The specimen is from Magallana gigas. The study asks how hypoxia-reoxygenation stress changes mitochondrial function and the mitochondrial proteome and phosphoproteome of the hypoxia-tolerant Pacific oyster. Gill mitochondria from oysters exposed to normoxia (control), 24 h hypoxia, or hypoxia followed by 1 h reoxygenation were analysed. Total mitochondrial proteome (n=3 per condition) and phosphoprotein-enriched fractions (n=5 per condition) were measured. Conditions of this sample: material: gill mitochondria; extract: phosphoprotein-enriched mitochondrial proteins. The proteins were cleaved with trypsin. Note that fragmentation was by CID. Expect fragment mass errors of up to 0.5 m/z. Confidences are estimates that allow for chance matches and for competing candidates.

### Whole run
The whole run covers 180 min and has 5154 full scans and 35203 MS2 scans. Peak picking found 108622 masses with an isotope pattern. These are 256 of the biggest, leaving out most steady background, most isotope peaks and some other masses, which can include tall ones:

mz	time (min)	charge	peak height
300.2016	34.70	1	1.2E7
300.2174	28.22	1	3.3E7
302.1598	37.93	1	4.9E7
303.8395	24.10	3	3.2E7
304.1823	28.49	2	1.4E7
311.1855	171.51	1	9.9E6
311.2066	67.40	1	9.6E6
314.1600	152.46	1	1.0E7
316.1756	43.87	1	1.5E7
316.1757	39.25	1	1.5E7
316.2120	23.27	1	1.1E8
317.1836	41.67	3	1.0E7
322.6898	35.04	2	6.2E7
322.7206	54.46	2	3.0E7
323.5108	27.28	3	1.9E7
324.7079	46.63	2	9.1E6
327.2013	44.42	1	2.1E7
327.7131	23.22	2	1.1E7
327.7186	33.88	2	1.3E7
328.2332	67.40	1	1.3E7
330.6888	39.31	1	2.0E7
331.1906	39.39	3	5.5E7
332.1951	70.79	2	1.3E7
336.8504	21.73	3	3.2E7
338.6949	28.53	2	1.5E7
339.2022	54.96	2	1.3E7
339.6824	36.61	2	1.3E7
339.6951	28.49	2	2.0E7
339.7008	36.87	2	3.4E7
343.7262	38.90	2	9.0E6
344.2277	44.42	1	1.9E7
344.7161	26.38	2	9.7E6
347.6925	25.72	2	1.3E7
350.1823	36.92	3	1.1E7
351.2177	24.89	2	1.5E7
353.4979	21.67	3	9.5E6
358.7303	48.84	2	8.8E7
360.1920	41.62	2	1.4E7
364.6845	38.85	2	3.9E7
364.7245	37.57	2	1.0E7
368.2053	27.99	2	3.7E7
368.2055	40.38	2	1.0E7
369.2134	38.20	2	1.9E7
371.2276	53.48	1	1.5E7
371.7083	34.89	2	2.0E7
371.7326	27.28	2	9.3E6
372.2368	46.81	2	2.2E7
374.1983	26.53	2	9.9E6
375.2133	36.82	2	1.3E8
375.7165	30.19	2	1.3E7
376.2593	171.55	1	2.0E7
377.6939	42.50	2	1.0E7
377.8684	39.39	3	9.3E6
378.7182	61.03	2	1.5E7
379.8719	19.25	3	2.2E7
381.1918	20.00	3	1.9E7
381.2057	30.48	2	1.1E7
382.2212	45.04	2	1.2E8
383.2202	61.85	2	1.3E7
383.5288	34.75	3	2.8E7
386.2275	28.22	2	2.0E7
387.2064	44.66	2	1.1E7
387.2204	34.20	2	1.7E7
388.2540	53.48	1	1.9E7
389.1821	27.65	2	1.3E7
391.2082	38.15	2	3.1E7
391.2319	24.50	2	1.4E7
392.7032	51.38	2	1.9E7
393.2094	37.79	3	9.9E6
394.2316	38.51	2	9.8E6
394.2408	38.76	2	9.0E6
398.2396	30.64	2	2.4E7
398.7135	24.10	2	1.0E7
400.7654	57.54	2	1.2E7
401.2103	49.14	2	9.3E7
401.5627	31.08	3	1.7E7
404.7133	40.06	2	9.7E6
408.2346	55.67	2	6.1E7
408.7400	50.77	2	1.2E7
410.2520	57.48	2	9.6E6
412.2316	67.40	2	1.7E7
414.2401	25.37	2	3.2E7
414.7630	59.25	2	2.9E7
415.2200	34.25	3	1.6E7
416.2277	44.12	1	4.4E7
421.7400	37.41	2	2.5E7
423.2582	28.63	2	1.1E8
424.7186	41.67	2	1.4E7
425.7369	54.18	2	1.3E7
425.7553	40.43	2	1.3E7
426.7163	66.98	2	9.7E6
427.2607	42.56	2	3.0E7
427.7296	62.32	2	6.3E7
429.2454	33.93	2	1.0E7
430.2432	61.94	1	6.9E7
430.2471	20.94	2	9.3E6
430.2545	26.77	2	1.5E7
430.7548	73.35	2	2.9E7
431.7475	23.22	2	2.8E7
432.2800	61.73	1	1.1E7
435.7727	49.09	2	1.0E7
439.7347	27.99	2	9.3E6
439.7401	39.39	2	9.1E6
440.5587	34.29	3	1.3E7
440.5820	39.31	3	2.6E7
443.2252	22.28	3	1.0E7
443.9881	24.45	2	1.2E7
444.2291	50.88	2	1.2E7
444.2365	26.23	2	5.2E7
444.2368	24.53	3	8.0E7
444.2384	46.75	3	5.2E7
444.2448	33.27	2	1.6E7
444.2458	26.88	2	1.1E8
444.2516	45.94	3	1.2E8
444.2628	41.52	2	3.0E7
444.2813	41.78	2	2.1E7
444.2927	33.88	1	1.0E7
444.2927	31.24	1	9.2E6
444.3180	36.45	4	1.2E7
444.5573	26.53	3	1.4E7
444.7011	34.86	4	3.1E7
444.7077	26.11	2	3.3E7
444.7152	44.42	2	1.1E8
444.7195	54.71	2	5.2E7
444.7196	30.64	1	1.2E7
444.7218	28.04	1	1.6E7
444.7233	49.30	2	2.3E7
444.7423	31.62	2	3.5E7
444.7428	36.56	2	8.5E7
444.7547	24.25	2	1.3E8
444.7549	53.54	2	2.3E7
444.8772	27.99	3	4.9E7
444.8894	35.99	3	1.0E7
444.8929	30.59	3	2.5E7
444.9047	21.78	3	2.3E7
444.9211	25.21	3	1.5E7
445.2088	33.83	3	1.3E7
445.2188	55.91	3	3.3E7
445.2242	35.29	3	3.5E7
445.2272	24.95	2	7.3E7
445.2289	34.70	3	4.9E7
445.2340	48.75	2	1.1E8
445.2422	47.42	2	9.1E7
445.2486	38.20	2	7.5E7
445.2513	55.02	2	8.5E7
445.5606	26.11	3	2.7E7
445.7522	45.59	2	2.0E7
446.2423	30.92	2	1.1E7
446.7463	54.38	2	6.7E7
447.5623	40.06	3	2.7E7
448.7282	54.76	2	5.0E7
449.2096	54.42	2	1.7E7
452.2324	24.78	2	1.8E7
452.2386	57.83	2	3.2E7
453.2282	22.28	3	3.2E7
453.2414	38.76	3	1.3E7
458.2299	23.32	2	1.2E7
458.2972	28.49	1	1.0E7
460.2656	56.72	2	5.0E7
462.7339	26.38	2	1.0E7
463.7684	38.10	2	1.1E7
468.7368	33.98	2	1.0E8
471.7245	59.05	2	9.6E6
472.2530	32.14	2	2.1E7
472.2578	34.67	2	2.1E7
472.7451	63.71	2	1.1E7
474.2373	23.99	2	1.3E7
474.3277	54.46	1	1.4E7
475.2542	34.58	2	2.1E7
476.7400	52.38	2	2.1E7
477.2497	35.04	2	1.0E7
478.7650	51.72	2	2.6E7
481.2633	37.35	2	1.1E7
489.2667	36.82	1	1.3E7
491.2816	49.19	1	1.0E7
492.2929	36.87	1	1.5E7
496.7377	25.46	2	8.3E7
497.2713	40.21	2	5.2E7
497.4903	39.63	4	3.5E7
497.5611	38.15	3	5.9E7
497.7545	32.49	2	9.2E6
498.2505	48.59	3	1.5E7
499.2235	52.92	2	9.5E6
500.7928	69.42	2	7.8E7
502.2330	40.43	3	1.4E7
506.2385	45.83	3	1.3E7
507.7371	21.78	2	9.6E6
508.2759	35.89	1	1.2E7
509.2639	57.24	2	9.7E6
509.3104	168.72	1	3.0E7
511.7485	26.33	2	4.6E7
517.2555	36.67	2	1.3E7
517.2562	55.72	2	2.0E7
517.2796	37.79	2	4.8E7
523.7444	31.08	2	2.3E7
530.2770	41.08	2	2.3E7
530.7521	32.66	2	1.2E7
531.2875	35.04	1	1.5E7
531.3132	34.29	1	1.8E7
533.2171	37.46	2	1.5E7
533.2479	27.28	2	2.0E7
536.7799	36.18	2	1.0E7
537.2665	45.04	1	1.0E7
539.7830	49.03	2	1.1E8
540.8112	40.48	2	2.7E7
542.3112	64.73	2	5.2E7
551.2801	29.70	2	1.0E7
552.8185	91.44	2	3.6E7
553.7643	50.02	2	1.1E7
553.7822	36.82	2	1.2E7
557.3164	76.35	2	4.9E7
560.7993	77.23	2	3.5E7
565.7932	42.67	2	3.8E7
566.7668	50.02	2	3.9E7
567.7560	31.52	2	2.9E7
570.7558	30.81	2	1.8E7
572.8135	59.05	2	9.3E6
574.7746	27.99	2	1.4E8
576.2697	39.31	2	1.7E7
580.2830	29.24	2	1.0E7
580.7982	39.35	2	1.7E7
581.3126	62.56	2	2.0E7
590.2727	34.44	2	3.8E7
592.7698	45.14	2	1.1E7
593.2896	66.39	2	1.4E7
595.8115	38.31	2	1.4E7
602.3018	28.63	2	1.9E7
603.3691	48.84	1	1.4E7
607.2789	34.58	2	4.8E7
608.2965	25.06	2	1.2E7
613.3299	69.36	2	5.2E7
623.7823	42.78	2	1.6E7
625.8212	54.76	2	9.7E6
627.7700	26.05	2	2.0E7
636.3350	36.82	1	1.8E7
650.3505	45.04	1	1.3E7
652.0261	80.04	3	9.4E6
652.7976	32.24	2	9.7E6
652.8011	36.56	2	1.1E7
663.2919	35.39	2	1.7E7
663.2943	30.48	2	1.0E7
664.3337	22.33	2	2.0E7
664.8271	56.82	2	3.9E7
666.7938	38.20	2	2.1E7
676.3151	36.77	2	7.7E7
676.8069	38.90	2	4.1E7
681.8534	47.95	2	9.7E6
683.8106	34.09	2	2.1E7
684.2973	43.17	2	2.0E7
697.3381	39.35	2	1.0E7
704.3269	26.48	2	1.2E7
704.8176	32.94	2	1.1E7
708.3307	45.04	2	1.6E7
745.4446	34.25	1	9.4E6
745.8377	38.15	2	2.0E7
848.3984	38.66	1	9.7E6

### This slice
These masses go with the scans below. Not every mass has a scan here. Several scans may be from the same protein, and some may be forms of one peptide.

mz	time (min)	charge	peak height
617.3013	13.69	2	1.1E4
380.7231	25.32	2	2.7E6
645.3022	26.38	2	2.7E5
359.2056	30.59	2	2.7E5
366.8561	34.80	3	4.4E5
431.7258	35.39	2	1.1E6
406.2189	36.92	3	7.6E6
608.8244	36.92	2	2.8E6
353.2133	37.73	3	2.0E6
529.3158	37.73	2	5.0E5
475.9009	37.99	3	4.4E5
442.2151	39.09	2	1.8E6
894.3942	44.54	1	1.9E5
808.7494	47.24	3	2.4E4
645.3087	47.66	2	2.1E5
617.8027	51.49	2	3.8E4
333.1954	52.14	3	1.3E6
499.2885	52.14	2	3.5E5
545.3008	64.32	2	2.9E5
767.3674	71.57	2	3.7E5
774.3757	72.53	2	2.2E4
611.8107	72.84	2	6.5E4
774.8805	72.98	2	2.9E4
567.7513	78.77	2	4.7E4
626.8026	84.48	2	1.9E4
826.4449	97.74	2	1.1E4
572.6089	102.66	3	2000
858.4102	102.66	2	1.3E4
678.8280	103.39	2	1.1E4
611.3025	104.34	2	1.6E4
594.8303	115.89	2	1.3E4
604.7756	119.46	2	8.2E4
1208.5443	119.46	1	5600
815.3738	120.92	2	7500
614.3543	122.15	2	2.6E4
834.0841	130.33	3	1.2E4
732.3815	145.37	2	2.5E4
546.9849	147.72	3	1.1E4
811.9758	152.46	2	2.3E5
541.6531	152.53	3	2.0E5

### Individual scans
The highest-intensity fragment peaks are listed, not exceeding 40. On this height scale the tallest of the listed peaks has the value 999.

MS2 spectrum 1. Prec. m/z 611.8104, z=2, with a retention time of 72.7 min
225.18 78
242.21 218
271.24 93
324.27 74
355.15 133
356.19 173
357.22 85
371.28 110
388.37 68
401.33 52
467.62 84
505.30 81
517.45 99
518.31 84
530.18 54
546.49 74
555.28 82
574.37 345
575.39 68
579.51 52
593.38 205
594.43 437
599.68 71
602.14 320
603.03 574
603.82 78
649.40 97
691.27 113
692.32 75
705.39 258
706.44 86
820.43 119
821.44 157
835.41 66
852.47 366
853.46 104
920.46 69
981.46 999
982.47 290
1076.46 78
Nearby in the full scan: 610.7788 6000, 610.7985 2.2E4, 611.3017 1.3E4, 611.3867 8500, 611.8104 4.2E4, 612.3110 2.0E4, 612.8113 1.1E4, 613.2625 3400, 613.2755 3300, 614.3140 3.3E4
Top candidate: LQEFMGEIQK
Est. probability: 99%
Other candidates: -
Protein: MIEAP domain-containing protein (CGI_10019836, K1RLL7, Magallana gigas)
Ion assignments: {"b2-NH3": 225.18, "b2": 242.21, "b3": 371.28, "y3": 388.37, "y4": 517.45, "b4": 518.31, "y9-H2O^2+": 546.49, "y9^2+": 555.28, "y5": 574.37, "y5 isotope": 575.39, "p-H2O^2+": 603.03, "b5": 649.40, "y6": 705.39, "y7": 852.47, "y7 isotope": 853.46, "a8": 920.46, "y8": 981.46, "y8 isotope": 982.47, "b9": 1076.46}

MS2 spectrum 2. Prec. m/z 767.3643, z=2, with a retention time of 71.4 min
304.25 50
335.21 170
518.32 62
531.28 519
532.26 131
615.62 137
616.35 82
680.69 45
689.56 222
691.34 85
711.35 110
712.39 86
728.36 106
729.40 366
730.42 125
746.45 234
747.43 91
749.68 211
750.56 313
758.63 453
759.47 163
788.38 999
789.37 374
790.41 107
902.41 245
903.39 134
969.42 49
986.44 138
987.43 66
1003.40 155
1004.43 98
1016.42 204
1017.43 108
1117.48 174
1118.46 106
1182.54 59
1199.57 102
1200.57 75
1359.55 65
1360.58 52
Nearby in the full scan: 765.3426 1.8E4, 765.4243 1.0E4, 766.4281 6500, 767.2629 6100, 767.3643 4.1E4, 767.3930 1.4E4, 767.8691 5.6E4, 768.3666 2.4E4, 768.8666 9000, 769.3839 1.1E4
Top candidate: GVFLTNNPC[Carbamidomethyl]PVC[Carbamidomethyl]R
Est. probability: 90%
Other candidates: -
Protein: Small ribosomal subunit protein mS40 (A0A8W8KU82, Magallana gigas)
Ion assignments: {"b3": 304.25, "y2": 335.21, "b5": 518.32, "y4": 531.28, "y4 isotope": 532.26, "y11^2+": 689.56, "y5": 691.34, "b7-H2O": 728.36, "b7-NH3": 729.40, "b7-NH3 isotope": 730.42, "b7": 746.45, "b7 isotope": 747.43, "p-H2O^2+": 758.63, "y6": 788.38, "y6 isotope": 789.37, "y7": 902.41, "y7 isotope": 903.39, "b9-NH3": 986.44, "b9-NH3 isotope": 987.43, "b9": 1003.40, "b9 isotope": 1004.43, "y8": 1016.42, "y8 isotope": 1017.43, "y9": 1117.48, "y9 isotope": 1118.46, "b11-NH3": 1182.54, "b11": 1199.57, "b11 isotope": 1200.57}

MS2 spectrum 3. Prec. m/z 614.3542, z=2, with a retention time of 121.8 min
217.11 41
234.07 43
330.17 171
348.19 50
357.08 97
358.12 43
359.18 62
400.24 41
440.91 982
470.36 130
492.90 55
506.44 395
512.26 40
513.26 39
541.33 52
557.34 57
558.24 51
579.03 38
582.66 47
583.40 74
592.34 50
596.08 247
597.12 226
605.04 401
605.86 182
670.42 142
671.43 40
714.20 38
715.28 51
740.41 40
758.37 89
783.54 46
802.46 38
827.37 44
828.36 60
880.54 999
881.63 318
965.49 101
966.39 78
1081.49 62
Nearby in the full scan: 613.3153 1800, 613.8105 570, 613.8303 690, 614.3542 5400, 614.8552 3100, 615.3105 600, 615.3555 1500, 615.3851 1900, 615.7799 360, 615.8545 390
Top candidate: DTMPISLPIIK
Est. probability: 99%
Other candidates: -
Protein: MIEAP domain-containing protein (CGI_10019836, K1RLL7, Magallana gigas)
Ion assignments: {"b2": 217.11, "b3-H2O": 330.17, "b3": 348.19, "y8^2+": 440.91, "y4": 470.36, "y9^2+": 506.44, "b5": 558.24, "y5": 583.40, "p-H2O^2+": 605.04, "y6": 670.42, "y6 isotope": 671.43, "b7-H2O": 740.41, "b7": 758.37, "y7": 783.54, "a8": 827.37, "y8": 880.54, "y8 isotope": 881.63, "b10": 1081.49}

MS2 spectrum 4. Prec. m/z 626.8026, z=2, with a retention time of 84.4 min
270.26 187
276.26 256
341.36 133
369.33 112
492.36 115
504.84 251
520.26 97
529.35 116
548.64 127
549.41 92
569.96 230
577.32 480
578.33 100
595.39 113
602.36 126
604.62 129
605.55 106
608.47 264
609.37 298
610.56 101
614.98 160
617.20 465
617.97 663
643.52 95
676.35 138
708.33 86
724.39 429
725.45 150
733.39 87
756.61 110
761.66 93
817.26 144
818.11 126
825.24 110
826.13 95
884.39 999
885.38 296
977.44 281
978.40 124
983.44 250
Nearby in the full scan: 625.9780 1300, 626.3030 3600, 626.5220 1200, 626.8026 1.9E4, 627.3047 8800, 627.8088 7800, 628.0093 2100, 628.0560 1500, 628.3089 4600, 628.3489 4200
Top candidate: VGLVC[Carbamidomethyl]FGEDTR
Est. probability: 99%
Other candidates: -
Protein: Uncharacterized protein (A0A8W8HN48, Magallana gigas)
Ion assignments: {"b3": 270.26, "y2": 276.26, "a4": 341.36, "b4": 369.33, "y8^2+": 492.36, "y4": 520.26, "b5": 529.35, "y5": 577.32, "y5 isotope": 578.33, "p-H2O^2+": 617.97, "b6": 676.35, "y6": 724.39, "y6 isotope": 725.45, "b7": 733.39, "y7": 884.39, "y7 isotope": 885.38, "b9": 977.44, "b9 isotope": 978.40, "y8": 983.44}

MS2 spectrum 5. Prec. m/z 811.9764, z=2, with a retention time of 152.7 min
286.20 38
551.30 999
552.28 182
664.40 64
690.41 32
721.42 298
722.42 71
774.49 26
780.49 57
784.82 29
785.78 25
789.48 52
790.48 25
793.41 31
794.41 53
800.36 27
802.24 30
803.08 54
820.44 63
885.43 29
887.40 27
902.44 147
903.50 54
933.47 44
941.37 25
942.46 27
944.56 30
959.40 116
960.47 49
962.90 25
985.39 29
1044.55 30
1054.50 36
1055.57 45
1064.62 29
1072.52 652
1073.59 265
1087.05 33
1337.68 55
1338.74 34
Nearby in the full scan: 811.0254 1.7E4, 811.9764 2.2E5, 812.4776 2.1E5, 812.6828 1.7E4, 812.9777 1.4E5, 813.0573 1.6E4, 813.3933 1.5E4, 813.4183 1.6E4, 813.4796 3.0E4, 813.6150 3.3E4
Top candidate: LLGQFMLVGIPPAPR[Methyl]
Est. probability: 90%
Other candidates: -
Protein: Stress-70 protein, mitochondrial (CGI_10016162, K1P9D0, Magallana gigas)
Ion assignments: {"y2": 286.20, "y5": 551.30, "y5 isotope": 552.28, "y6": 664.40, "b6": 690.41, "y7": 721.42, "y7 isotope": 722.42, "p-H2O^2+": 803.08, "y8": 820.44, "b8-NH3": 885.43, "b8": 902.44, "b8 isotope": 903.50, "y9": 933.47, "b9-H2O": 941.37, "b9-NH3": 942.46, "b9": 959.40, "b9 isotope": 960.47, "a10": 1044.55, "b10-H2O": 1054.50, "b10-NH3": 1055.57, "y10": 1064.62, "b10": 1072.52, "b10 isotope": 1073.59, "b13": 1337.68, "b13 isotope": 1338.74}

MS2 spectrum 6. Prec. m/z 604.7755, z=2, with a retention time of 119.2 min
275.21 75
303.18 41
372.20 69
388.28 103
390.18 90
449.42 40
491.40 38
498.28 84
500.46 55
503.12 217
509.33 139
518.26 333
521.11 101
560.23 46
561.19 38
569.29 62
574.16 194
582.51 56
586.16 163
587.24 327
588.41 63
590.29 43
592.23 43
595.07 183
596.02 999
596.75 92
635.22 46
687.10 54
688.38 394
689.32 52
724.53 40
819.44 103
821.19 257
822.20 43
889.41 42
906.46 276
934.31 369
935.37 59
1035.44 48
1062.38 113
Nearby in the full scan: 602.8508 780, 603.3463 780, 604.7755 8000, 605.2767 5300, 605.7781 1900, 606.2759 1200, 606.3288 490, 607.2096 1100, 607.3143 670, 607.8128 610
Top candidate: [Acetyl]-MESMNWIQK
Est. probability: 99%
Other candidates: -
Protein: Failed axon connections-like protein (CGI_10004518, K1Q2C5, Magallana gigas)
Ion assignments: {"y2": 275.21, "b2": 303.18, "b3-H2O": 372.20, "y3": 388.28, "b3": 390.18, "b4-H2O": 503.12, "y8-H2O^2+": 509.33, "y8^2+": 518.26, "b4": 521.11, "y4": 574.16, "p-H2O^2+": 596.02, "p-NH3^2+": 596.75, "b5": 635.22, "y5": 688.38, "y5 isotope": 689.32, "y6": 819.44, "b6": 821.19, "b6 isotope": 822.20, "y7-NH3": 889.41, "y7": 906.46, "b7": 934.31, "b7 isotope": 935.37, "y8": 1035.44, "b8": 1062.38}

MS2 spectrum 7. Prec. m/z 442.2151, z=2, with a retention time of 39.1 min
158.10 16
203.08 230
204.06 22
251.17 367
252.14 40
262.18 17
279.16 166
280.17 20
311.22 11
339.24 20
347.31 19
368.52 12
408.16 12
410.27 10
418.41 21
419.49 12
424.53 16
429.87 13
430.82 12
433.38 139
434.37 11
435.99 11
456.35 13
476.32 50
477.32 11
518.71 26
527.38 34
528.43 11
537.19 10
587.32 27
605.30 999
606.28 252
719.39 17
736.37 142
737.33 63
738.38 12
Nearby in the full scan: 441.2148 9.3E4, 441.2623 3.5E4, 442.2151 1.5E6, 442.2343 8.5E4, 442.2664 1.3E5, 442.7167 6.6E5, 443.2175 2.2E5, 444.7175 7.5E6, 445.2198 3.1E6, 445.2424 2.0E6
Top candidate: FMEETVK
Est. probability: 99%
Other candidates: -
Protein: Dynamin-like GTPase OPA1, mitochondrial (A0A8W8JXI1, Magallana gigas)
Ion assignments: {"a2": 251.17, "b2": 279.16, "p-H2O^2+": 433.38, "y4": 476.32, "y4 isotope": 477.32, "y5-H2O": 587.32, "y5": 605.30, "y5 isotope": 606.28, "y6": 736.37, "b6": 737.33, "b6 isotope": 738.38}

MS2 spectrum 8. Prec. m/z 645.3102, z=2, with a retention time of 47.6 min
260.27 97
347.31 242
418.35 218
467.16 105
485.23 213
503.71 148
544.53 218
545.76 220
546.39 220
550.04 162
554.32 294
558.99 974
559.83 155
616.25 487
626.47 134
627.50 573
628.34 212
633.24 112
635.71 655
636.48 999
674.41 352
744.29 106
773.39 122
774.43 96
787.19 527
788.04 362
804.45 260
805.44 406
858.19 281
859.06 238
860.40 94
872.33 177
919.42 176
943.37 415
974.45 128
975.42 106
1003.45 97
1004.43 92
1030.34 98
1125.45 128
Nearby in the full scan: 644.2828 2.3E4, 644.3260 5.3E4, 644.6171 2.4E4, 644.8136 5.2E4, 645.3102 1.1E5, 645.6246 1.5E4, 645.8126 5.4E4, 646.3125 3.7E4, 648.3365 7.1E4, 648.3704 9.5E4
Top candidate: [Gln->pyro-Glu]-QATSNMQQASLK
Est. probability: 99%
Other candidates: -
Protein: Stress-70 protein, mitochondrial (CGI_10016162, K1P9D0, Magallana gigas)
Ion assignments: {"y2": 260.27, "y3": 347.31, "y4": 418.35, "b5-H2O": 467.16, "b5": 485.23, "y9^2+": 503.71, "y5": 546.39, "y10^2+": 554.32, "b6": 616.25, "p-H2O^2+": 636.48, "y6": 674.41, "b7": 744.29, "y7": 805.44, "b8": 872.33, "y8": 919.42, "b9": 943.37, "b10": 1030.34, "b11-H2O": 1125.45}

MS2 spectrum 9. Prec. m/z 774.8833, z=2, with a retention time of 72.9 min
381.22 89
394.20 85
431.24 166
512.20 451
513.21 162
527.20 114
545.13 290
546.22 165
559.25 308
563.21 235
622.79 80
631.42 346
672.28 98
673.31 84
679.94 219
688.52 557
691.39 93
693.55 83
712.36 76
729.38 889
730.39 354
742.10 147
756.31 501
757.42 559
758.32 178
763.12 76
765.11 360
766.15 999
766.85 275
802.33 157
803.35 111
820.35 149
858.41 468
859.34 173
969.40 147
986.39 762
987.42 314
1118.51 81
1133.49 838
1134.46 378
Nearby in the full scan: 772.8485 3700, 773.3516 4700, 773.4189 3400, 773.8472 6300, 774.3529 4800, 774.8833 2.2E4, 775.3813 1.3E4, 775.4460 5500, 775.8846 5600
Top candidate: [Acetyl]-MNKFQEGLQQQR
Est. probability: 99%
Other candidates: -
Protein: Guanine nucleotide-binding protein subunit gamma (CGI_10015431, K1QCN7, Magallana gigas)
Ion assignments: {"y3": 431.24, "b4-H2O": 545.13, "y4": 559.25, "b4": 563.21, "y10^2+": 631.42, "y5": 672.28, "y11^2+": 688.52, "b5": 691.39, "y6-NH3": 712.36, "y6": 729.38, "y6 isotope": 730.39, "p-H2O^2+": 766.15, "p-NH3^2+": 766.85, "b6-H2O": 802.33, "b6": 820.35, "y7": 858.41, "y8-NH3": 969.40, "y8": 986.39, "y8 isotope": 987.42, "b9": 1118.51, "y9": 1133.49, "y9 isotope": 1134.46}

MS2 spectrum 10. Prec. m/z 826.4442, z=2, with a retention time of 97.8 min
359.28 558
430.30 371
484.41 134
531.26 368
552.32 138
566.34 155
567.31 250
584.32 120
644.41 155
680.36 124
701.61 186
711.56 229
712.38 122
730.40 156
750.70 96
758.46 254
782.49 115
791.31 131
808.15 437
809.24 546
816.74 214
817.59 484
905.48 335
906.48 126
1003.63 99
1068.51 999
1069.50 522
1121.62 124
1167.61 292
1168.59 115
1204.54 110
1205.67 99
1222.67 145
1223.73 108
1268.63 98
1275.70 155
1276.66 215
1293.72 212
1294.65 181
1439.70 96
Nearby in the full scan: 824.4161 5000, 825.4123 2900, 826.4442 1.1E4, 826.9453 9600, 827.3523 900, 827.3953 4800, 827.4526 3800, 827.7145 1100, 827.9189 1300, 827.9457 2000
Top candidate: IVGNTVYFNITAPSR
Est. probability: 99%
Other candidates: -
Protein: Transglutaminase-like domain-containing protein (A0A8W8ILL9, Magallana gigas)
Ion assignments: {"y3": 359.28, "y4": 430.30, "y5": 531.26, "b6-H2O": 566.34, "b6-NH3": 567.31, "b6 or y10^2+": 584.32, "y6": 644.41, "y13-H2O^2+": 711.56, "b7-NH3": 730.40, "y7": 758.46, "p-H2O^2+": 817.59, "y8": 905.48, "y8 isotope": 906.48, "y9": 1068.51, "y9 isotope": 1069.50, "b10": 1121.62, "y10": 1167.61, "y10 isotope": 1168.59, "b11": 1222.67, "b11 isotope": 1223.73, "y11": 1268.63, "b12-H2O": 1275.70, "b12-NH3": 1276.66, "b12": 1293.72, "b12 isotope": 1294.65, "y13": 1439.70}

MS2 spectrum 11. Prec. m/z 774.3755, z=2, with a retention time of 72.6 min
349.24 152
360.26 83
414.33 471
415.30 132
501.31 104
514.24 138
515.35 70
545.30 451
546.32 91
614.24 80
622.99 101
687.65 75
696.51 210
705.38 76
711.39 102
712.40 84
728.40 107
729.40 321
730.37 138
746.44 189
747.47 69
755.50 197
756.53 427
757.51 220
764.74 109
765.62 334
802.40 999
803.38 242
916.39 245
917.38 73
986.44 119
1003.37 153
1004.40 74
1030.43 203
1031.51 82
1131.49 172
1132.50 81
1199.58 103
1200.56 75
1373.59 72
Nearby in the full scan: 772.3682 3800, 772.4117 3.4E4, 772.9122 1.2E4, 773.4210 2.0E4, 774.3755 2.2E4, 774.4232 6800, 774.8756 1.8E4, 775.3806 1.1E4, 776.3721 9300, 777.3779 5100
Against scan 2, the neutral mass is about 14.02 Da heavier. Shared peaks include scan 2's b7, b9 and b11. Shifted by that mass: scan 2's y2 to 349.24, y4 to 545.30, y5 to 705.38, y6 to 802.40, y7 to 916.39.
Top candidate: GVFLTNNPC[Carbamidomethyl]PVC[Propionamide]R
Est. probability: 75%
Other candidates: -
Protein: Small ribosomal subunit protein mS40 (A0A8W8KU82, Magallana gigas), if the peptide is right
Ion assignments: {"y2": 349.24, "b5-NH3": 501.31, "y4": 545.30, "y4 isotope": 546.32, "y10^2+": 622.99, "y11^2+": 696.51, "y5": 705.38, "b7-H2O": 728.40, "b7-NH3": 729.40, "b7-NH3 isotope": 730.37, "b7": 746.44, "b7 isotope": 747.47, "p-H2O^2+": 765.62, "y6": 802.40, "y6 isotope": 803.38, "y7": 916.39, "y7 isotope": 917.38, "b9-NH3": 986.44, "b9": 1003.37, "b9 isotope": 1004.40, "y8": 1030.43, "y8 isotope": 1031.51, "y9": 1131.49, "y9 isotope": 1132.50, "b11": 1199.58, "b11 isotope": 1200.56}

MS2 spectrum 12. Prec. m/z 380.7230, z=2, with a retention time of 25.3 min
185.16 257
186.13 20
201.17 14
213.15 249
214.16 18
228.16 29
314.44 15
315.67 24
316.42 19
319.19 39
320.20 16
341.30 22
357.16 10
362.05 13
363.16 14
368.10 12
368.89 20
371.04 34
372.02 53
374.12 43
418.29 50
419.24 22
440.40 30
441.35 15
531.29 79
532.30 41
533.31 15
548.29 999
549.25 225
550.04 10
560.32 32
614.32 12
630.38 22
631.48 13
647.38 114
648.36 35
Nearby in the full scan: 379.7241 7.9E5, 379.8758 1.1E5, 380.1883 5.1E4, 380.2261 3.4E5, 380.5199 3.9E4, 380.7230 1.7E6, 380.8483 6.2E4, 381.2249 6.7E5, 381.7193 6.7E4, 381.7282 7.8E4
Top candidate: IVGNMVK
Est. probability: 90%
Other candidates: -
Protein: Failed axon connections-like protein (CGI_10004518, K1Q2C5, Magallana gigas)
Ion assignments: {"a2": 185.16, "b2": 213.15, "y2-H2O": 228.16, "y5-NH3": 531.29, "y5": 548.29, "y5 isotope": 549.25, "y6-NH3": 630.38, "y6": 647.38, "y6 isotope": 648.36}

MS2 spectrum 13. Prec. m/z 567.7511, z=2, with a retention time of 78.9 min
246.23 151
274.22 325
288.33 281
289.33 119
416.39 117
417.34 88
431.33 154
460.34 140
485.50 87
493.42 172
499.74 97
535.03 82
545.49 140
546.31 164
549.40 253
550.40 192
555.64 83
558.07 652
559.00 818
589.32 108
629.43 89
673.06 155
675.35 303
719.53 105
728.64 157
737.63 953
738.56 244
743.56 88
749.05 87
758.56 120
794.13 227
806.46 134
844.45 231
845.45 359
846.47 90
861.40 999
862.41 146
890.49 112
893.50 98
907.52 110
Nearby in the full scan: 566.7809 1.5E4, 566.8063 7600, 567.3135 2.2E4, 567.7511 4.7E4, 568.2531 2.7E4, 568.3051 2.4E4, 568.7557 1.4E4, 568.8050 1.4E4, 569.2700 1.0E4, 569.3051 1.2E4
Top candidate: SWWEENAGR
Est. probability: 99%
Other candidates: -
Protein: Dynamin-like GTPase OPA1, mitochondrial (A0A8W8JXI1, Magallana gigas)
Ion assignments: {"a2": 246.23, "b2": 274.22, "y7^2+": 431.33, "b3": 460.34, "y5": 546.31, "p-H2O^2+": 559.00, "b4": 589.32, "y6": 675.35, "y7": 861.40, "y7 isotope": 862.41}

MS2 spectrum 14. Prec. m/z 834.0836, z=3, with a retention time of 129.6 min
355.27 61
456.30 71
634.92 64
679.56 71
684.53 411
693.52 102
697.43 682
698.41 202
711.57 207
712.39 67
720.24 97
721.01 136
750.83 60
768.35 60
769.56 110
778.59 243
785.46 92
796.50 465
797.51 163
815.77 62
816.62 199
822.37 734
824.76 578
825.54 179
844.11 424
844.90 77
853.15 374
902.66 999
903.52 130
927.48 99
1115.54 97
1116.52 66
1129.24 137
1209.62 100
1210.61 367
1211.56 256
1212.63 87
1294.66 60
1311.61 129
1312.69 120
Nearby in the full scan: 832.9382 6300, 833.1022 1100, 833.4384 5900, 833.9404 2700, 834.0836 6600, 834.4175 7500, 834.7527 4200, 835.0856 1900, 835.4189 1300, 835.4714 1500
Top candidate: no peptide assigned

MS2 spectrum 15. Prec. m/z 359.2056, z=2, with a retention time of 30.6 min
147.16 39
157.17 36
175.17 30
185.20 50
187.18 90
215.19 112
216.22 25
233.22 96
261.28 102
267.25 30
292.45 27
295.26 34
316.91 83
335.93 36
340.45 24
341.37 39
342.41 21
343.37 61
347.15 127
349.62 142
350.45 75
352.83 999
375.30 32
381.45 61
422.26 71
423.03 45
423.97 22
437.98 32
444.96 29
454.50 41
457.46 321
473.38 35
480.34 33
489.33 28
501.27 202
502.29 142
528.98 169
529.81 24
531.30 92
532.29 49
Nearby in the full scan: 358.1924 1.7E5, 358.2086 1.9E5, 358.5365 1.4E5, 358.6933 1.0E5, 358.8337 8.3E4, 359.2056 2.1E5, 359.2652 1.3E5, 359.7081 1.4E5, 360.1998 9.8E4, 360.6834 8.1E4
Top candidate: no reliable match

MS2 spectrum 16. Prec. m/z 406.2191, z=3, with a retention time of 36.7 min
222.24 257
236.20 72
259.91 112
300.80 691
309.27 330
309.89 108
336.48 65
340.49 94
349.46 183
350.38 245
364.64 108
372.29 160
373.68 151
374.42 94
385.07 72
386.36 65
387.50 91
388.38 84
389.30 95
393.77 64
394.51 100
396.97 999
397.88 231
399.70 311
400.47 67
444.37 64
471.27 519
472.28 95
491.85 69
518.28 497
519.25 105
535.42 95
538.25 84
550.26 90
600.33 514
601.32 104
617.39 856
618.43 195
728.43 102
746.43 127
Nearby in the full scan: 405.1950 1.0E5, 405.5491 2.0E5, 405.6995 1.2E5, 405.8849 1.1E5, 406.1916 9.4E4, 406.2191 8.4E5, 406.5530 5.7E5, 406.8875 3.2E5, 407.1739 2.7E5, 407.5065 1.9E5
Top candidate: KDQVEVEELK
Est. probability: 99%
Other candidates: -
Protein: Stress-70 protein, mitochondrial (CGI_10016162, K1P9D0, Magallana gigas)
Ion assignments: {"b4^2+": 236.20, "y4^2+": 259.91, "b5^2+": 300.80, "y5^2+": 309.27, "b6^2+": 350.38, "b3 or y3-NH3": 372.29, "y6^2+": 373.68, "y3": 389.30, "b4": 471.27, "b4 isotope": 472.28, "y4": 518.28, "y4 isotope": 519.25, "b5": 600.33, "b5 isotope": 601.32, "y5": 617.39, "y5 isotope": 618.43, "y6-H2O": 728.43, "y6": 746.43}

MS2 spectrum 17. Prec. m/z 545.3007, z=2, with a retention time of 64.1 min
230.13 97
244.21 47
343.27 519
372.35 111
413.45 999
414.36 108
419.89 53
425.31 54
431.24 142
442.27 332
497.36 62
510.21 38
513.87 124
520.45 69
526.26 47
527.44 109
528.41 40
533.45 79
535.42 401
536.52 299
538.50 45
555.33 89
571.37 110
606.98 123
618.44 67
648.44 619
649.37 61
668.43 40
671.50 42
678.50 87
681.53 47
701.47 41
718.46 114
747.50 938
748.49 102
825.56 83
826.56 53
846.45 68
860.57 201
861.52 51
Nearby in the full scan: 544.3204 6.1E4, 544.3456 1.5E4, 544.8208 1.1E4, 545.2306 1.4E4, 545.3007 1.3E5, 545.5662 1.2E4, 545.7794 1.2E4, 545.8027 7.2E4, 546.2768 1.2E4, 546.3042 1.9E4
Top candidate: NDIVLYQPK
Est. probability: 99%
Other candidates: -
Protein: Protein disulfide-isomerase (CGI_10011652, K1Q7T5, Magallana gigas)
Ion assignments: {"b2": 230.13, "y2": 244.21, "b3": 343.27, "y3": 372.35, "b4-NH3": 425.31, "b4": 442.27, "y4": 535.42, "b5": 555.33, "y5": 648.44, "y5 isotope": 649.37, "b6-NH3": 701.47, "b6": 718.46, "y6": 747.50, "y6 isotope": 748.49, "b7": 846.45, "y7": 860.57, "y7 isotope": 861.52}

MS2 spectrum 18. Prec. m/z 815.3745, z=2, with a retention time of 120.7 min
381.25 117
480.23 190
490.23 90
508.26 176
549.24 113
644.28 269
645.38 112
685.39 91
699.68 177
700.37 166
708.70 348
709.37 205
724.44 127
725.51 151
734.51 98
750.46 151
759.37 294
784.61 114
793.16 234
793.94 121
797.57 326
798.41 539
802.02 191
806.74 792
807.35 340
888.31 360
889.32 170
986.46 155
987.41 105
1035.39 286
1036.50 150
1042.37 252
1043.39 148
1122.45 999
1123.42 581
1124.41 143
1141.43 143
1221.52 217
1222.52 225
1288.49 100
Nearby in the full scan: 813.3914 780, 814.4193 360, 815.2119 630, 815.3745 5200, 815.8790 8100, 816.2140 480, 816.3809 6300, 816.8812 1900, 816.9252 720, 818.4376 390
Top candidate: GFGFVSFEDPEAAEK
Est. probability: 90%
Other candidates: -
Protein: Polyadenylate-binding protein (CGI_10021647, K1RJH5, Magallana gigas)
Ion assignments: {"a5": 480.23, "b5-H2O": 490.23, "b5": 508.26, "y6": 644.28, "y6 isotope": 645.38, "y7": 759.37, "p-H2O^2+": 806.74, "p-NH3^2+": 807.35, "y8": 888.31, "y8 isotope": 889.32, "b9": 986.46, "b9 isotope": 987.41, "y9": 1035.39, "y9 isotope": 1036.50, "y10": 1122.45, "y10 isotope": 1123.42, "y11": 1221.52}

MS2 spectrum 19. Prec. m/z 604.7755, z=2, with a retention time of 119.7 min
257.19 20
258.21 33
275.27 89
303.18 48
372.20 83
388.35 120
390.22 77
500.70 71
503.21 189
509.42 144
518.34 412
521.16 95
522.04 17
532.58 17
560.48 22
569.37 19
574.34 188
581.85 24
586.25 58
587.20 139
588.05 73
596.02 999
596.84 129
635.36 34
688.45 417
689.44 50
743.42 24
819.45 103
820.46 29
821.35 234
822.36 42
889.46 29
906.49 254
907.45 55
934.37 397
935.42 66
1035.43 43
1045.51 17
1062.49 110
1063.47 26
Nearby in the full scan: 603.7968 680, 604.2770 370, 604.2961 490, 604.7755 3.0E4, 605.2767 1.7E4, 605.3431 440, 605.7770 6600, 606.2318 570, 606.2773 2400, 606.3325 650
The same precursor as scan 6. The peaks in common include that scan's y2, y3, y4, y5, y6, y7, y8 and y8^2+.
Top candidate: [Acetyl]-MESMNWIQK
Est. probability: 99%
Other candidates: -
Protein: Failed axon connections-like protein (CGI_10004518, K1Q2C5, Magallana gigas)
Ion assignments: {"y2-H2O": 257.19, "y2-NH3": 258.21, "y2": 275.27, "b2": 303.18, "b3-H2O": 372.20, "y3": 388.35, "b3": 390.22, "b4-H2O": 503.21, "y8-H2O^2+": 509.42, "y8^2+": 518.34, "b4": 521.16, "b4 isotope": 522.04, "y4": 574.34, "p-H2O^2+": 596.02, "b5": 635.36, "y5": 688.45, "y5 isotope": 689.44, "y6": 819.45, "y6 isotope": 820.46, "b6": 821.35, "b6 isotope": 822.36, "y7-NH3": 889.46, "y7": 906.49, "y7 isotope": 907.45, "b7": 934.37, "b7 isotope": 935.42, "y8": 1035.43, "b8-NH3": 1045.51, "b8": 1062.49, "b8 isotope": 1063.47}

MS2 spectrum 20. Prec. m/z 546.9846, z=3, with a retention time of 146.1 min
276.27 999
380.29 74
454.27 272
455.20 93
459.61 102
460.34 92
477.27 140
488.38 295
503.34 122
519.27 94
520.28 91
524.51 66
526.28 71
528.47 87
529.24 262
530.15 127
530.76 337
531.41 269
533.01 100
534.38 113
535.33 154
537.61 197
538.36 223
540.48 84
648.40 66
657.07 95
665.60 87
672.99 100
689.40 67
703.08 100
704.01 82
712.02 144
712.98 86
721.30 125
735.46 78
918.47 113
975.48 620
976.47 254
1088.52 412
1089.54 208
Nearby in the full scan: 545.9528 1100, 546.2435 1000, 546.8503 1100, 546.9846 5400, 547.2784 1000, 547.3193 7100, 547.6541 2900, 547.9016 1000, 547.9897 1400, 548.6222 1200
Top candidate: LLGQFM[Oxidation]LVGIPPAPR[Methyl]
Est. probability: 35%
Other candidates: -
Protein: Stress-70 protein, mitochondrial (CGI_10016162, K1P9D0, Magallana gigas), if the peptide is right
Ion assignments: {"y5^2+": 276.27, "y4": 454.27, "y4 isotope": 455.20, "b8^2+": 459.61, "b9^2+": 488.38, "b6-NH3": 689.40, "y7": 721.30, "b8": 918.47, "b9": 975.48, "b9 isotope": 976.47, "b10": 1088.52, "b10 isotope": 1089.54}

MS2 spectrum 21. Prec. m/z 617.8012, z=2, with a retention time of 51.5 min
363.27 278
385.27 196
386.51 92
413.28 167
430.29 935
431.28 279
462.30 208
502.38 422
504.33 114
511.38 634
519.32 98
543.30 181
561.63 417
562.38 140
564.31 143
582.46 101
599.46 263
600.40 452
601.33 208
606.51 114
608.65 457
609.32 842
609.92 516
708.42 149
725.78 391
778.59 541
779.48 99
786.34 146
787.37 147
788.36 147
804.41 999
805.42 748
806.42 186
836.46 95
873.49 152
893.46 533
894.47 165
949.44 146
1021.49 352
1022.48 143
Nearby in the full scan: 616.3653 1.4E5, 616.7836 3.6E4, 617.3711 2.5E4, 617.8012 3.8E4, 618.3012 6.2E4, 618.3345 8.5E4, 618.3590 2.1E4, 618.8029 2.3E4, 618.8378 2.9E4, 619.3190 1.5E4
Top candidate: VGEYDQIPADK
Est. probability: 99%
Other candidates: -
Protein: CUB domain-containing protein (A0A8W8L560, Magallana gigas)
Ion assignments: {"y4-NH3": 413.28, "y4": 430.29, "y5": 543.30, "b5": 564.31, "p-H2O^2+": 608.65, "y7": 786.34, "b7-H2O": 787.37, "b7-NH3": 788.36, "y8": 949.44}

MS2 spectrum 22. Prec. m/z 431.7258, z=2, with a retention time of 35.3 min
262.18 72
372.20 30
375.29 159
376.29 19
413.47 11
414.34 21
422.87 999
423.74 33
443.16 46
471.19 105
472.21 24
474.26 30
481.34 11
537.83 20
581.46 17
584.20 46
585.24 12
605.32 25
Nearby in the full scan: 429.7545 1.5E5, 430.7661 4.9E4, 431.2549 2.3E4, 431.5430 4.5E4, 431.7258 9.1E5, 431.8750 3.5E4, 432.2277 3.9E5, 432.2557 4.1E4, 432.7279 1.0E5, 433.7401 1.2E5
Top candidate: QEMVLSR
Est. probability: 99%
Other candidates: -
Protein: Protein ERGIC-53 (CGI_10020769, K1Q3U3, Magallana gigas)
Ion assignments: {"y2": 262.18, "b3-NH3": 372.20, "y3": 375.29, "y3 isotope": 376.29, "p-H2O^2+": 422.87, "b4-NH3": 471.19, "b4-NH3 isotope": 472.21, "y4": 474.26, "b5-NH3": 584.20, "b5-NH3 isotope": 585.24, "y5": 605.32}

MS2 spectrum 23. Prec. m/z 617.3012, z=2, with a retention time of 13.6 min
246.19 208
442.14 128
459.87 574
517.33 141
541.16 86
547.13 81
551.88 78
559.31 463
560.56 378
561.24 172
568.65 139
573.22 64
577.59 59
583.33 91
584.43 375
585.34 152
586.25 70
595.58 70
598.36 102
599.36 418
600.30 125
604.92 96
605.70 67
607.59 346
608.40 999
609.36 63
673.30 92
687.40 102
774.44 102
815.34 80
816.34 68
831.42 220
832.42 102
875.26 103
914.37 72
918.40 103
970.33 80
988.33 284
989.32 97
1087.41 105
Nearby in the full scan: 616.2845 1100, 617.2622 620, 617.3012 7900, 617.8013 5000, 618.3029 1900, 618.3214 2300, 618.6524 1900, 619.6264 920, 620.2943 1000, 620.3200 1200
Top candidate: [Acetyl]-ASDSGSKPSEVK
Est. probability: 99%
Other candidates: -
Protein: Caveolin (A0A8W8M0H7, Magallana gigas)
Ion assignments: {"y2": 246.19, "b5-H2O": 442.14, "y9^2+": 459.87, "y10^2+": 517.33, "b6": 547.13, "y11-H2O^2+": 551.88, "y5": 559.31, "y11^2+": 561.24, "p-H2O^2+": 608.40, "y6": 687.40, "y7": 774.44, "y8": 831.42, "y8 isotope": 832.42, "y9": 918.40, "b10-H2O": 970.33, "b10": 988.33, "b10 isotope": 989.32, "b11": 1087.41}

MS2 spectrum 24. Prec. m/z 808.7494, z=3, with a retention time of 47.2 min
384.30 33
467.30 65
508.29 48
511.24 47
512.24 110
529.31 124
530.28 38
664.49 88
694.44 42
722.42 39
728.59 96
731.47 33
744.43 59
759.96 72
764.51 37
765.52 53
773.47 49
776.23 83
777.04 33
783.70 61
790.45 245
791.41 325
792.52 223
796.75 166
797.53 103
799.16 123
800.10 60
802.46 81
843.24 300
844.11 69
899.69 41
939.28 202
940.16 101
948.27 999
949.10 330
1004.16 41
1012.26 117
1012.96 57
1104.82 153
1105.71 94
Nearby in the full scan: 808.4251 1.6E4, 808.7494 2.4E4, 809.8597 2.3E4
Top candidate: QSGQQPITQQRPTNQSDIQIR via the M+1 peak
Est. probability: 50%
Other candidates: Q[Deamidated]SGQQPITQQRPTNQSDIQIR (20%); QSGQQ[Deamidated]PITQQRPTNQSDIQIR (10%); QSGQ[Deamidated]QPITQQRPTNQSDIQIR (10%)
The extra dalton could be deamidation or an isotope peak.
Protein: CARD domain-containing protein (A0A8W8LDG4, Magallana gigas)
Ion assignments for the first candidate: {"b5-NH3 or y4-NH3": 512.24, "y4 or b5": 529.31, "y11^2+": 664.49, "b7-NH3": 722.42, "y12^2+": 728.59, "y6": 731.47, "p-H2O^3+": 802.46, "y14^2+": 843.24, "y15^2+": 899.69, "y16^2+ or b17^2+": 948.27, "y17^2+": 1012.26, "y19^2+": 1104.82}

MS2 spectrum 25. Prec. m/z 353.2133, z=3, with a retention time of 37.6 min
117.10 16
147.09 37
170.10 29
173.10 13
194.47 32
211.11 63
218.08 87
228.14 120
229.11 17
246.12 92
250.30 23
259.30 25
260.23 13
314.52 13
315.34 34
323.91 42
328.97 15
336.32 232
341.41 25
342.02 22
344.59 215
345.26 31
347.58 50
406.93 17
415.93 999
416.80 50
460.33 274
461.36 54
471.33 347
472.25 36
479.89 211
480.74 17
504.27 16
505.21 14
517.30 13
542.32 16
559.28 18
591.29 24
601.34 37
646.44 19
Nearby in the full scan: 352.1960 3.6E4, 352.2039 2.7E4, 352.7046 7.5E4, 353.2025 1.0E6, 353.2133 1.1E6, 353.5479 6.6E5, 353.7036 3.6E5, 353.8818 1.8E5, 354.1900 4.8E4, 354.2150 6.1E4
Top candidate: VQLAEELKK
Est. probability: 99%
Other candidates: -
Protein: Dynamin-like GTPase OPA1, mitochondrial (A0A8W8JXI1, Magallana gigas)
Ion assignments: {"y1": 147.09, "b2-NH3": 211.11, "b2": 228.14, "y4-H2O^2+": 250.30, "y4^2+": 259.30, "y5^2+": 323.91, "b3": 341.41, "y7^2+": 415.93, "y8^2+": 479.89}

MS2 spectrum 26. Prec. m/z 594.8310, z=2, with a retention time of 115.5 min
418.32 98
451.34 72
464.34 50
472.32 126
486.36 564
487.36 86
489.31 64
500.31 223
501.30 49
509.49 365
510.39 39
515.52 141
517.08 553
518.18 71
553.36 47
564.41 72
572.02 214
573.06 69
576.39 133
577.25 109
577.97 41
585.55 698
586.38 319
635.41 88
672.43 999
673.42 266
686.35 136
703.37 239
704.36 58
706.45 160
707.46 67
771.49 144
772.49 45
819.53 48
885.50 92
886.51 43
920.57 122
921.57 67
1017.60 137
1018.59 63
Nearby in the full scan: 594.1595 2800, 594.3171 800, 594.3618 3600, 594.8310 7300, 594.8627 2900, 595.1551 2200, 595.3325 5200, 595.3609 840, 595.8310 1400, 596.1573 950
Top candidate: VGFNVWPTLR
Est. probability: 90%
Other candidates: -
Protein: MIEAP domain-containing protein (CGI_10019836, K1RLL7, Magallana gigas)
Ion assignments: {"b4": 418.32, "y4": 486.36, "y4 isotope": 487.36, "a5": 489.31, "b5-NH3": 500.31, "b5-NH3 isotope": 501.30, "y8^2+": 517.08, "p-H2O^2+": 585.55, "y5": 672.43, "y5 isotope": 673.42, "b6-NH3": 686.35, "b6": 703.37, "b6 isotope": 704.36, "y6": 771.49, "y7": 885.50, "y7 isotope": 886.51}

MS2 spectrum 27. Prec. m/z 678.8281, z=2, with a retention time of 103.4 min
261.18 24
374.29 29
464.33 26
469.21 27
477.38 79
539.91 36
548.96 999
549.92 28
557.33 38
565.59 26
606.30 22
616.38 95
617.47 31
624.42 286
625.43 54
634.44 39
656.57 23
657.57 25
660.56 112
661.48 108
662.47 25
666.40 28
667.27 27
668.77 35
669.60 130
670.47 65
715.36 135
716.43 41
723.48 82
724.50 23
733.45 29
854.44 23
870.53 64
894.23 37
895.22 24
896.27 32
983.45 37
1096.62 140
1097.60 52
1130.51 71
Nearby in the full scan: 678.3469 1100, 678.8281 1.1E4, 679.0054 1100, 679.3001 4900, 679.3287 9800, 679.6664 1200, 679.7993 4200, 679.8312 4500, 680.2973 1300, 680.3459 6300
Top candidate: EMPEFVFTQTK
Est. probability: 99%
Other candidates: -
Protein: Transglutaminase-like domain-containing protein (A0A8W8ILL9, Magallana gigas)
Ion assignments: {"b2": 261.18, "b4-H2O": 469.21, "y4": 477.38, "y9^2+": 548.96, "b5-H2O": 616.38, "b5-H2O isotope": 617.47, "y5": 624.42, "y5 isotope": 625.43, "b5": 634.44, "p-H2O^2+": 669.60, "b6-H2O": 715.36, "b6-H2O isotope": 716.43, "y6": 723.48, "y6 isotope": 724.50, "b6": 733.45, "y7": 870.53, "y9": 1096.62, "y9 isotope": 1097.60}

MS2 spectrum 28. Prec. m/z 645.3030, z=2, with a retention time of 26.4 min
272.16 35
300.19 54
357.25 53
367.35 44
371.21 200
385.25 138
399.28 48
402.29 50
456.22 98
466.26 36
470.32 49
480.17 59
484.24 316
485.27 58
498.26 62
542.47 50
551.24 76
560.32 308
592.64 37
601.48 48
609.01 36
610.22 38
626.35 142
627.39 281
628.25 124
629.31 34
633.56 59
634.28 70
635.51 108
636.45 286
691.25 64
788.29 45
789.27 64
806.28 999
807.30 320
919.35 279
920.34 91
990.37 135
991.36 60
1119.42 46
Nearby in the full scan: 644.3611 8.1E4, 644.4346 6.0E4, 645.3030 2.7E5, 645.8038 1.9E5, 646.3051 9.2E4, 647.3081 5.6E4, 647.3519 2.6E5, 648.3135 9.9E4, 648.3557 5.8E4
Top candidate: AVEALN[Deamidated]GNDNSGK
Est. probability: 95%
Other candidates: -
Protein: Polyadenylate-binding protein (CGI_10021647, K1RJH5, Magallana gigas)
Ion assignments: {"a3": 272.16, "b3": 300.19, "b4": 371.21, "a5": 456.22, "b5-H2O": 466.26, "b5": 484.24, "b5 isotope": 485.27, "y11-H2O^2+": 551.24, "y11^2+": 560.32, "y6": 634.28, "p-H2O^2+": 636.45, "y7": 691.25, "y8-H2O": 788.29, "y8-NH3": 789.27, "y8": 806.28, "y8 isotope": 807.30, "y9": 919.35, "y9 isotope": 920.34, "y10": 990.37, "y10 isotope": 991.36, "y11": 1119.42}

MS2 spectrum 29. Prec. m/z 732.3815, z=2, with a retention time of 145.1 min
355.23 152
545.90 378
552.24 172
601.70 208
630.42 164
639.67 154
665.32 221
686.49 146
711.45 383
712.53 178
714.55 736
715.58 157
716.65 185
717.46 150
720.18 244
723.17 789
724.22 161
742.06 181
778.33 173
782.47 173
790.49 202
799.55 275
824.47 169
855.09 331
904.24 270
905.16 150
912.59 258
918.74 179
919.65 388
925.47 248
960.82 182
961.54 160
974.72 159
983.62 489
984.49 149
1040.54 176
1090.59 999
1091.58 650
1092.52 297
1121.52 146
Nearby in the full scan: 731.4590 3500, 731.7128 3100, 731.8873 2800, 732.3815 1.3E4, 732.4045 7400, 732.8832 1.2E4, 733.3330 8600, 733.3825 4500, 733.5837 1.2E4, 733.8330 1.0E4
Top candidate: no confident match

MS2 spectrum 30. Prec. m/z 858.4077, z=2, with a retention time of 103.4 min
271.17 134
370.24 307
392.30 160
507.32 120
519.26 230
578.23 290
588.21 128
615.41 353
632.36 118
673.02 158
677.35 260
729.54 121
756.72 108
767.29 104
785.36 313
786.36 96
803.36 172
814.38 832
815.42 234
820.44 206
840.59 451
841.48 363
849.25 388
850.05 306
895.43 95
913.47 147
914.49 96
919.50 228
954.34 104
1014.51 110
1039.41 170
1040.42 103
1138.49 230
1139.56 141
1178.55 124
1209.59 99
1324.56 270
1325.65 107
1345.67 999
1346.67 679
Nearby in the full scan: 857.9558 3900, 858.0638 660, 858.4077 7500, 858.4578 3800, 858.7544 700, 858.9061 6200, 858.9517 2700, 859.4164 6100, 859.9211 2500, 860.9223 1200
Top candidate: [Gln->pyro-Glu]-QFLDTNTVHVADNMK
Est. probability: 99%
Other candidates: -
Protein: Small ribosomal subunit protein mS40 (A0A8W8KU82, Magallana gigas)
Ion assignments: {"y3": 392.30, "y4": 507.32, "y5": 578.23, "b5": 588.21, "y11^2+": 615.41, "y12^2+": 673.02, "y6": 677.35, "y13^2+": 729.54, "b7-H2O or b14^2+": 785.36, "b7": 803.36, "y7": 814.38, "y7 isotope": 815.42, "p-H2O^2+": 849.25, "y8-H2O": 895.43, "y8": 913.47, "y8 isotope": 914.49, "y9": 1014.51, "b9": 1039.41, "b9 isotope": 1040.42, "b10": 1138.49, "b10 isotope": 1139.56, "b11": 1209.59, "b12": 1324.56, "b12 isotope": 1325.65}

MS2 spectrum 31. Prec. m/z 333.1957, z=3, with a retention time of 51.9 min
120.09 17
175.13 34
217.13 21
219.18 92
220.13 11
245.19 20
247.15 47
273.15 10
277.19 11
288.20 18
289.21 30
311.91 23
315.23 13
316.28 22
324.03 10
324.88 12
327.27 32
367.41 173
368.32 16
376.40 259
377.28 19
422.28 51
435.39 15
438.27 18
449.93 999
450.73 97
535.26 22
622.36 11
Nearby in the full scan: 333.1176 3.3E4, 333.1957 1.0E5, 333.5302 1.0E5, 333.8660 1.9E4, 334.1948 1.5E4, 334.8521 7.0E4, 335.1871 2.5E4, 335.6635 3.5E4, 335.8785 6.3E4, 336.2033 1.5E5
Top candidate: VFELAYKK
Est. probability: 98%
Other candidates: -
Protein: Stress-70 protein, mitochondrial (CGI_10016162, K1P9D0, Magallana gigas)
Ion assignments: {"a2": 219.18, "b2": 247.15, "y5^2+": 311.91, "p-H2O^3+": 327.27, "y6-H2O^2+": 367.41, "y6^2+": 376.40, "y7^2+": 449.93}

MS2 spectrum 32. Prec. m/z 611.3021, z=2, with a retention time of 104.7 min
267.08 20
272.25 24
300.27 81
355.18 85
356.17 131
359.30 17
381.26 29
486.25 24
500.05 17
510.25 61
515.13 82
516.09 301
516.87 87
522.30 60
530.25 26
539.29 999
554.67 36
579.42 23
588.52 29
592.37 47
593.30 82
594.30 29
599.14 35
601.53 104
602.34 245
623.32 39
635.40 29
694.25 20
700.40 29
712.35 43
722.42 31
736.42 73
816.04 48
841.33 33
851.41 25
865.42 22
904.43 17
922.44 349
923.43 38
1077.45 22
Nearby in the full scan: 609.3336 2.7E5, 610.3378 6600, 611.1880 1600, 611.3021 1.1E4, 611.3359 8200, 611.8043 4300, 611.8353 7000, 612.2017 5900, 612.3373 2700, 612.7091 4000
Top candidate: GSPEEVLESFK
Est. probability: 99%
Other candidates: -
Protein: Transglutaminase-like domain-containing protein (A0A8W8ILL9, Magallana gigas)
Ion assignments: {"y3": 381.26, "b5": 500.05, "y4": 510.25, "y9^2+": 539.29, "b6": 599.14, "p-H2O^2+": 602.34, "y5": 623.32, "b7-H2O": 694.25, "b7": 712.35, "y6": 722.42, "b8": 841.33, "y7": 851.41, "y9": 1077.45}

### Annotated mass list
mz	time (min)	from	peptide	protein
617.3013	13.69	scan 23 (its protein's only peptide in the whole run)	[Acetyl]-ASDSGSKPSEVK	Caveolin (A0A8W8M0H7) (rests on one peptide)
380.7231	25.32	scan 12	IVGNMVK	Failed axon connections-like protein (K1Q2C5)
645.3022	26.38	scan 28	AVEALN[Deamidated]GNDNSGK	Polyadenylate-binding protein (K1RJH5)
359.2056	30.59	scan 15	unassigned	-
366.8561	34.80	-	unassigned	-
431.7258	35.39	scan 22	QEMVLSR	Protein ERGIC-53 (K1Q3U3)
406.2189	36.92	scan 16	KDQVEVEELK	Stress-70 protein, mitochondrial (K1P9D0)
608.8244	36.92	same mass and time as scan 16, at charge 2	KDQVEVEELK	Stress-70 protein, mitochondrial (K1P9D0)
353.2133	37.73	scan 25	VQLAEELKK	Dynamin-like GTPase OPA1, mitochondrial (A0A8W8JXI1)
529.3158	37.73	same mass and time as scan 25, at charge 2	VQLAEELKK	Dynamin-like GTPase OPA1, mitochondrial (A0A8W8JXI1)
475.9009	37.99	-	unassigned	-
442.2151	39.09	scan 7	FMEETVK	Dynamin-like GTPase OPA1, mitochondrial (A0A8W8JXI1)
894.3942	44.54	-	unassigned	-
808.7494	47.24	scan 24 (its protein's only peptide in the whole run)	QSGQQPITQQRPTNQSDIQIR via the M+1 peak (uncertain)	CARD domain-containing protein (A0A8W8LDG4) (rests on one peptide)
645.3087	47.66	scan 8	[Gln->pyro-Glu]-QATSNMQQASLK	Stress-70 protein, mitochondrial (K1P9D0)
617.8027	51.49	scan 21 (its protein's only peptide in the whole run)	VGEYDQIPADK	CUB domain-containing protein (A0A8W8L560) (rests on one peptide)
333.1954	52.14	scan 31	VFELAYKK	Stress-70 protein, mitochondrial (K1P9D0)
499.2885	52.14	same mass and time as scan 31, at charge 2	VFELAYKK	Stress-70 protein, mitochondrial (K1P9D0)
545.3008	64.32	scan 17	NDIVLYQPK	Protein disulfide-isomerase (K1Q7T5)
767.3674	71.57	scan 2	GVFLTNNPC[Carbamidomethyl]PVC[Carbamidomethyl]R	Small ribosomal subunit protein mS40 (A0A8W8KU82)
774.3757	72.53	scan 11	GVFLTNNPC[Carbamidomethyl]PVC[Propionamide]R (uncertain)	Small ribosomal subunit protein mS40 (A0A8W8KU82), if the peptide is right
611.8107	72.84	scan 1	LQEFMGEIQK	MIEAP domain-containing protein (K1RLL7)
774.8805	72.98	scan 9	[Acetyl]-MNKFQEGLQQQR	Guanine nucleotide-binding protein subunit gamma (K1QCN7)
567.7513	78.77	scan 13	SWWEENAGR	Dynamin-like GTPase OPA1, mitochondrial (A0A8W8JXI1)
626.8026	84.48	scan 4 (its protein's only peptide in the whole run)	VGLVC[Carbamidomethyl]FGEDTR	Uncharacterized protein (A0A8W8HN48) (rests on one peptide)
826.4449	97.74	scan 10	IVGNTVYFNITAPSR	Transglutaminase-like domain-containing protein (A0A8W8ILL9)
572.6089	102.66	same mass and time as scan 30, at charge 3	[Gln->pyro-Glu]-QFLDTNTVHVADNMK	Small ribosomal subunit protein mS40 (A0A8W8KU82)
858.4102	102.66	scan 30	[Gln->pyro-Glu]-QFLDTNTVHVADNMK	Small ribosomal subunit protein mS40 (A0A8W8KU82)
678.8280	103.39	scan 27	EMPEFVFTQTK	Transglutaminase-like domain-containing protein (A0A8W8ILL9)
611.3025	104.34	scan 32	GSPEEVLESFK	Transglutaminase-like domain-containing protein (A0A8W8ILL9)
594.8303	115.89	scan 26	VGFNVWPTLR	MIEAP domain-containing protein (K1RLL7)
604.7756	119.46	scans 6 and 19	[Acetyl]-MESMNWIQK	Failed axon connections-like protein (K1Q2C5)
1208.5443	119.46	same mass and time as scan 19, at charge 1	[Acetyl]-MESMNWIQK	Failed axon connections-like protein (K1Q2C5)
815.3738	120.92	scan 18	GFGFVSFEDPEAAEK	Polyadenylate-binding protein (K1RJH5)
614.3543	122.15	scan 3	DTMPISLPIIK	MIEAP domain-containing protein (K1RLL7)
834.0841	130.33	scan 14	unassigned	-
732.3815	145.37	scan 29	unassigned	-
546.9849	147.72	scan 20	LLGQFM[Oxidation]LVGIPPAPR[Methyl] (only a guess)	Stress-70 protein, mitochondrial (K1P9D0), if the peptide is right
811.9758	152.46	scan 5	LLGQFMLVGIPPAPR[Methyl]	Stress-70 protein, mitochondrial (K1P9D0)
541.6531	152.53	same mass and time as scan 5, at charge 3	LLGQFMLVGIPPAPR[Methyl]	Stress-70 protein, mitochondrial (K1P9D0)

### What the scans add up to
- Scans 1, 3 and 26: 3 peptides of MIEAP domain-containing protein (CGI_10019836, K1RLL7, Magallana gigas). These scans cover residues 6-15, 360-370 and 433-442 of its 459 residues.
- Scans 2 and 30: 2 peptides of Small ribosomal subunit protein mS40 (A0A8W8KU82, Magallana gigas). These scans cover residues 109-121 and 137-151 of its 243 residues. Scan 11 may belong here too.
- Scans 5, 8, 16 and 31: 4 peptides of Stress-70 protein, mitochondrial (CGI_10016162, K1P9D0, Magallana gigas). These scans cover residues 515-529 and 641-670 of its 703 residues. Scan 20 may belong here too.
- Scans 6, 12 and 19: 2 peptides of Failed axon connections-like protein (CGI_10004518, K1Q2C5, Magallana gigas). These scans cover residues 1-9 and 179-185 of its 289 residues.
- Scans 7, 13 and 25: 3 peptides of Dynamin-like GTPase OPA1, mitochondrial (A0A8W8JXI1, Magallana gigas). These scans cover residues 184-192, 767-773 and 953-961 of its 980 residues.
- Scans 10, 27 and 32: 3 peptides of Transglutaminase-like domain-containing protein (A0A8W8ILL9, Magallana gigas). These scans cover residues 100-110, 1043-1057 and 1155-1165 of its 1313 residues.
- Scans 18 and 28: 2 peptides of Polyadenylate-binding protein (CGI_10021647, K1RJH5, Magallana gigas). These scans cover residues 238-265 of its 646 residues.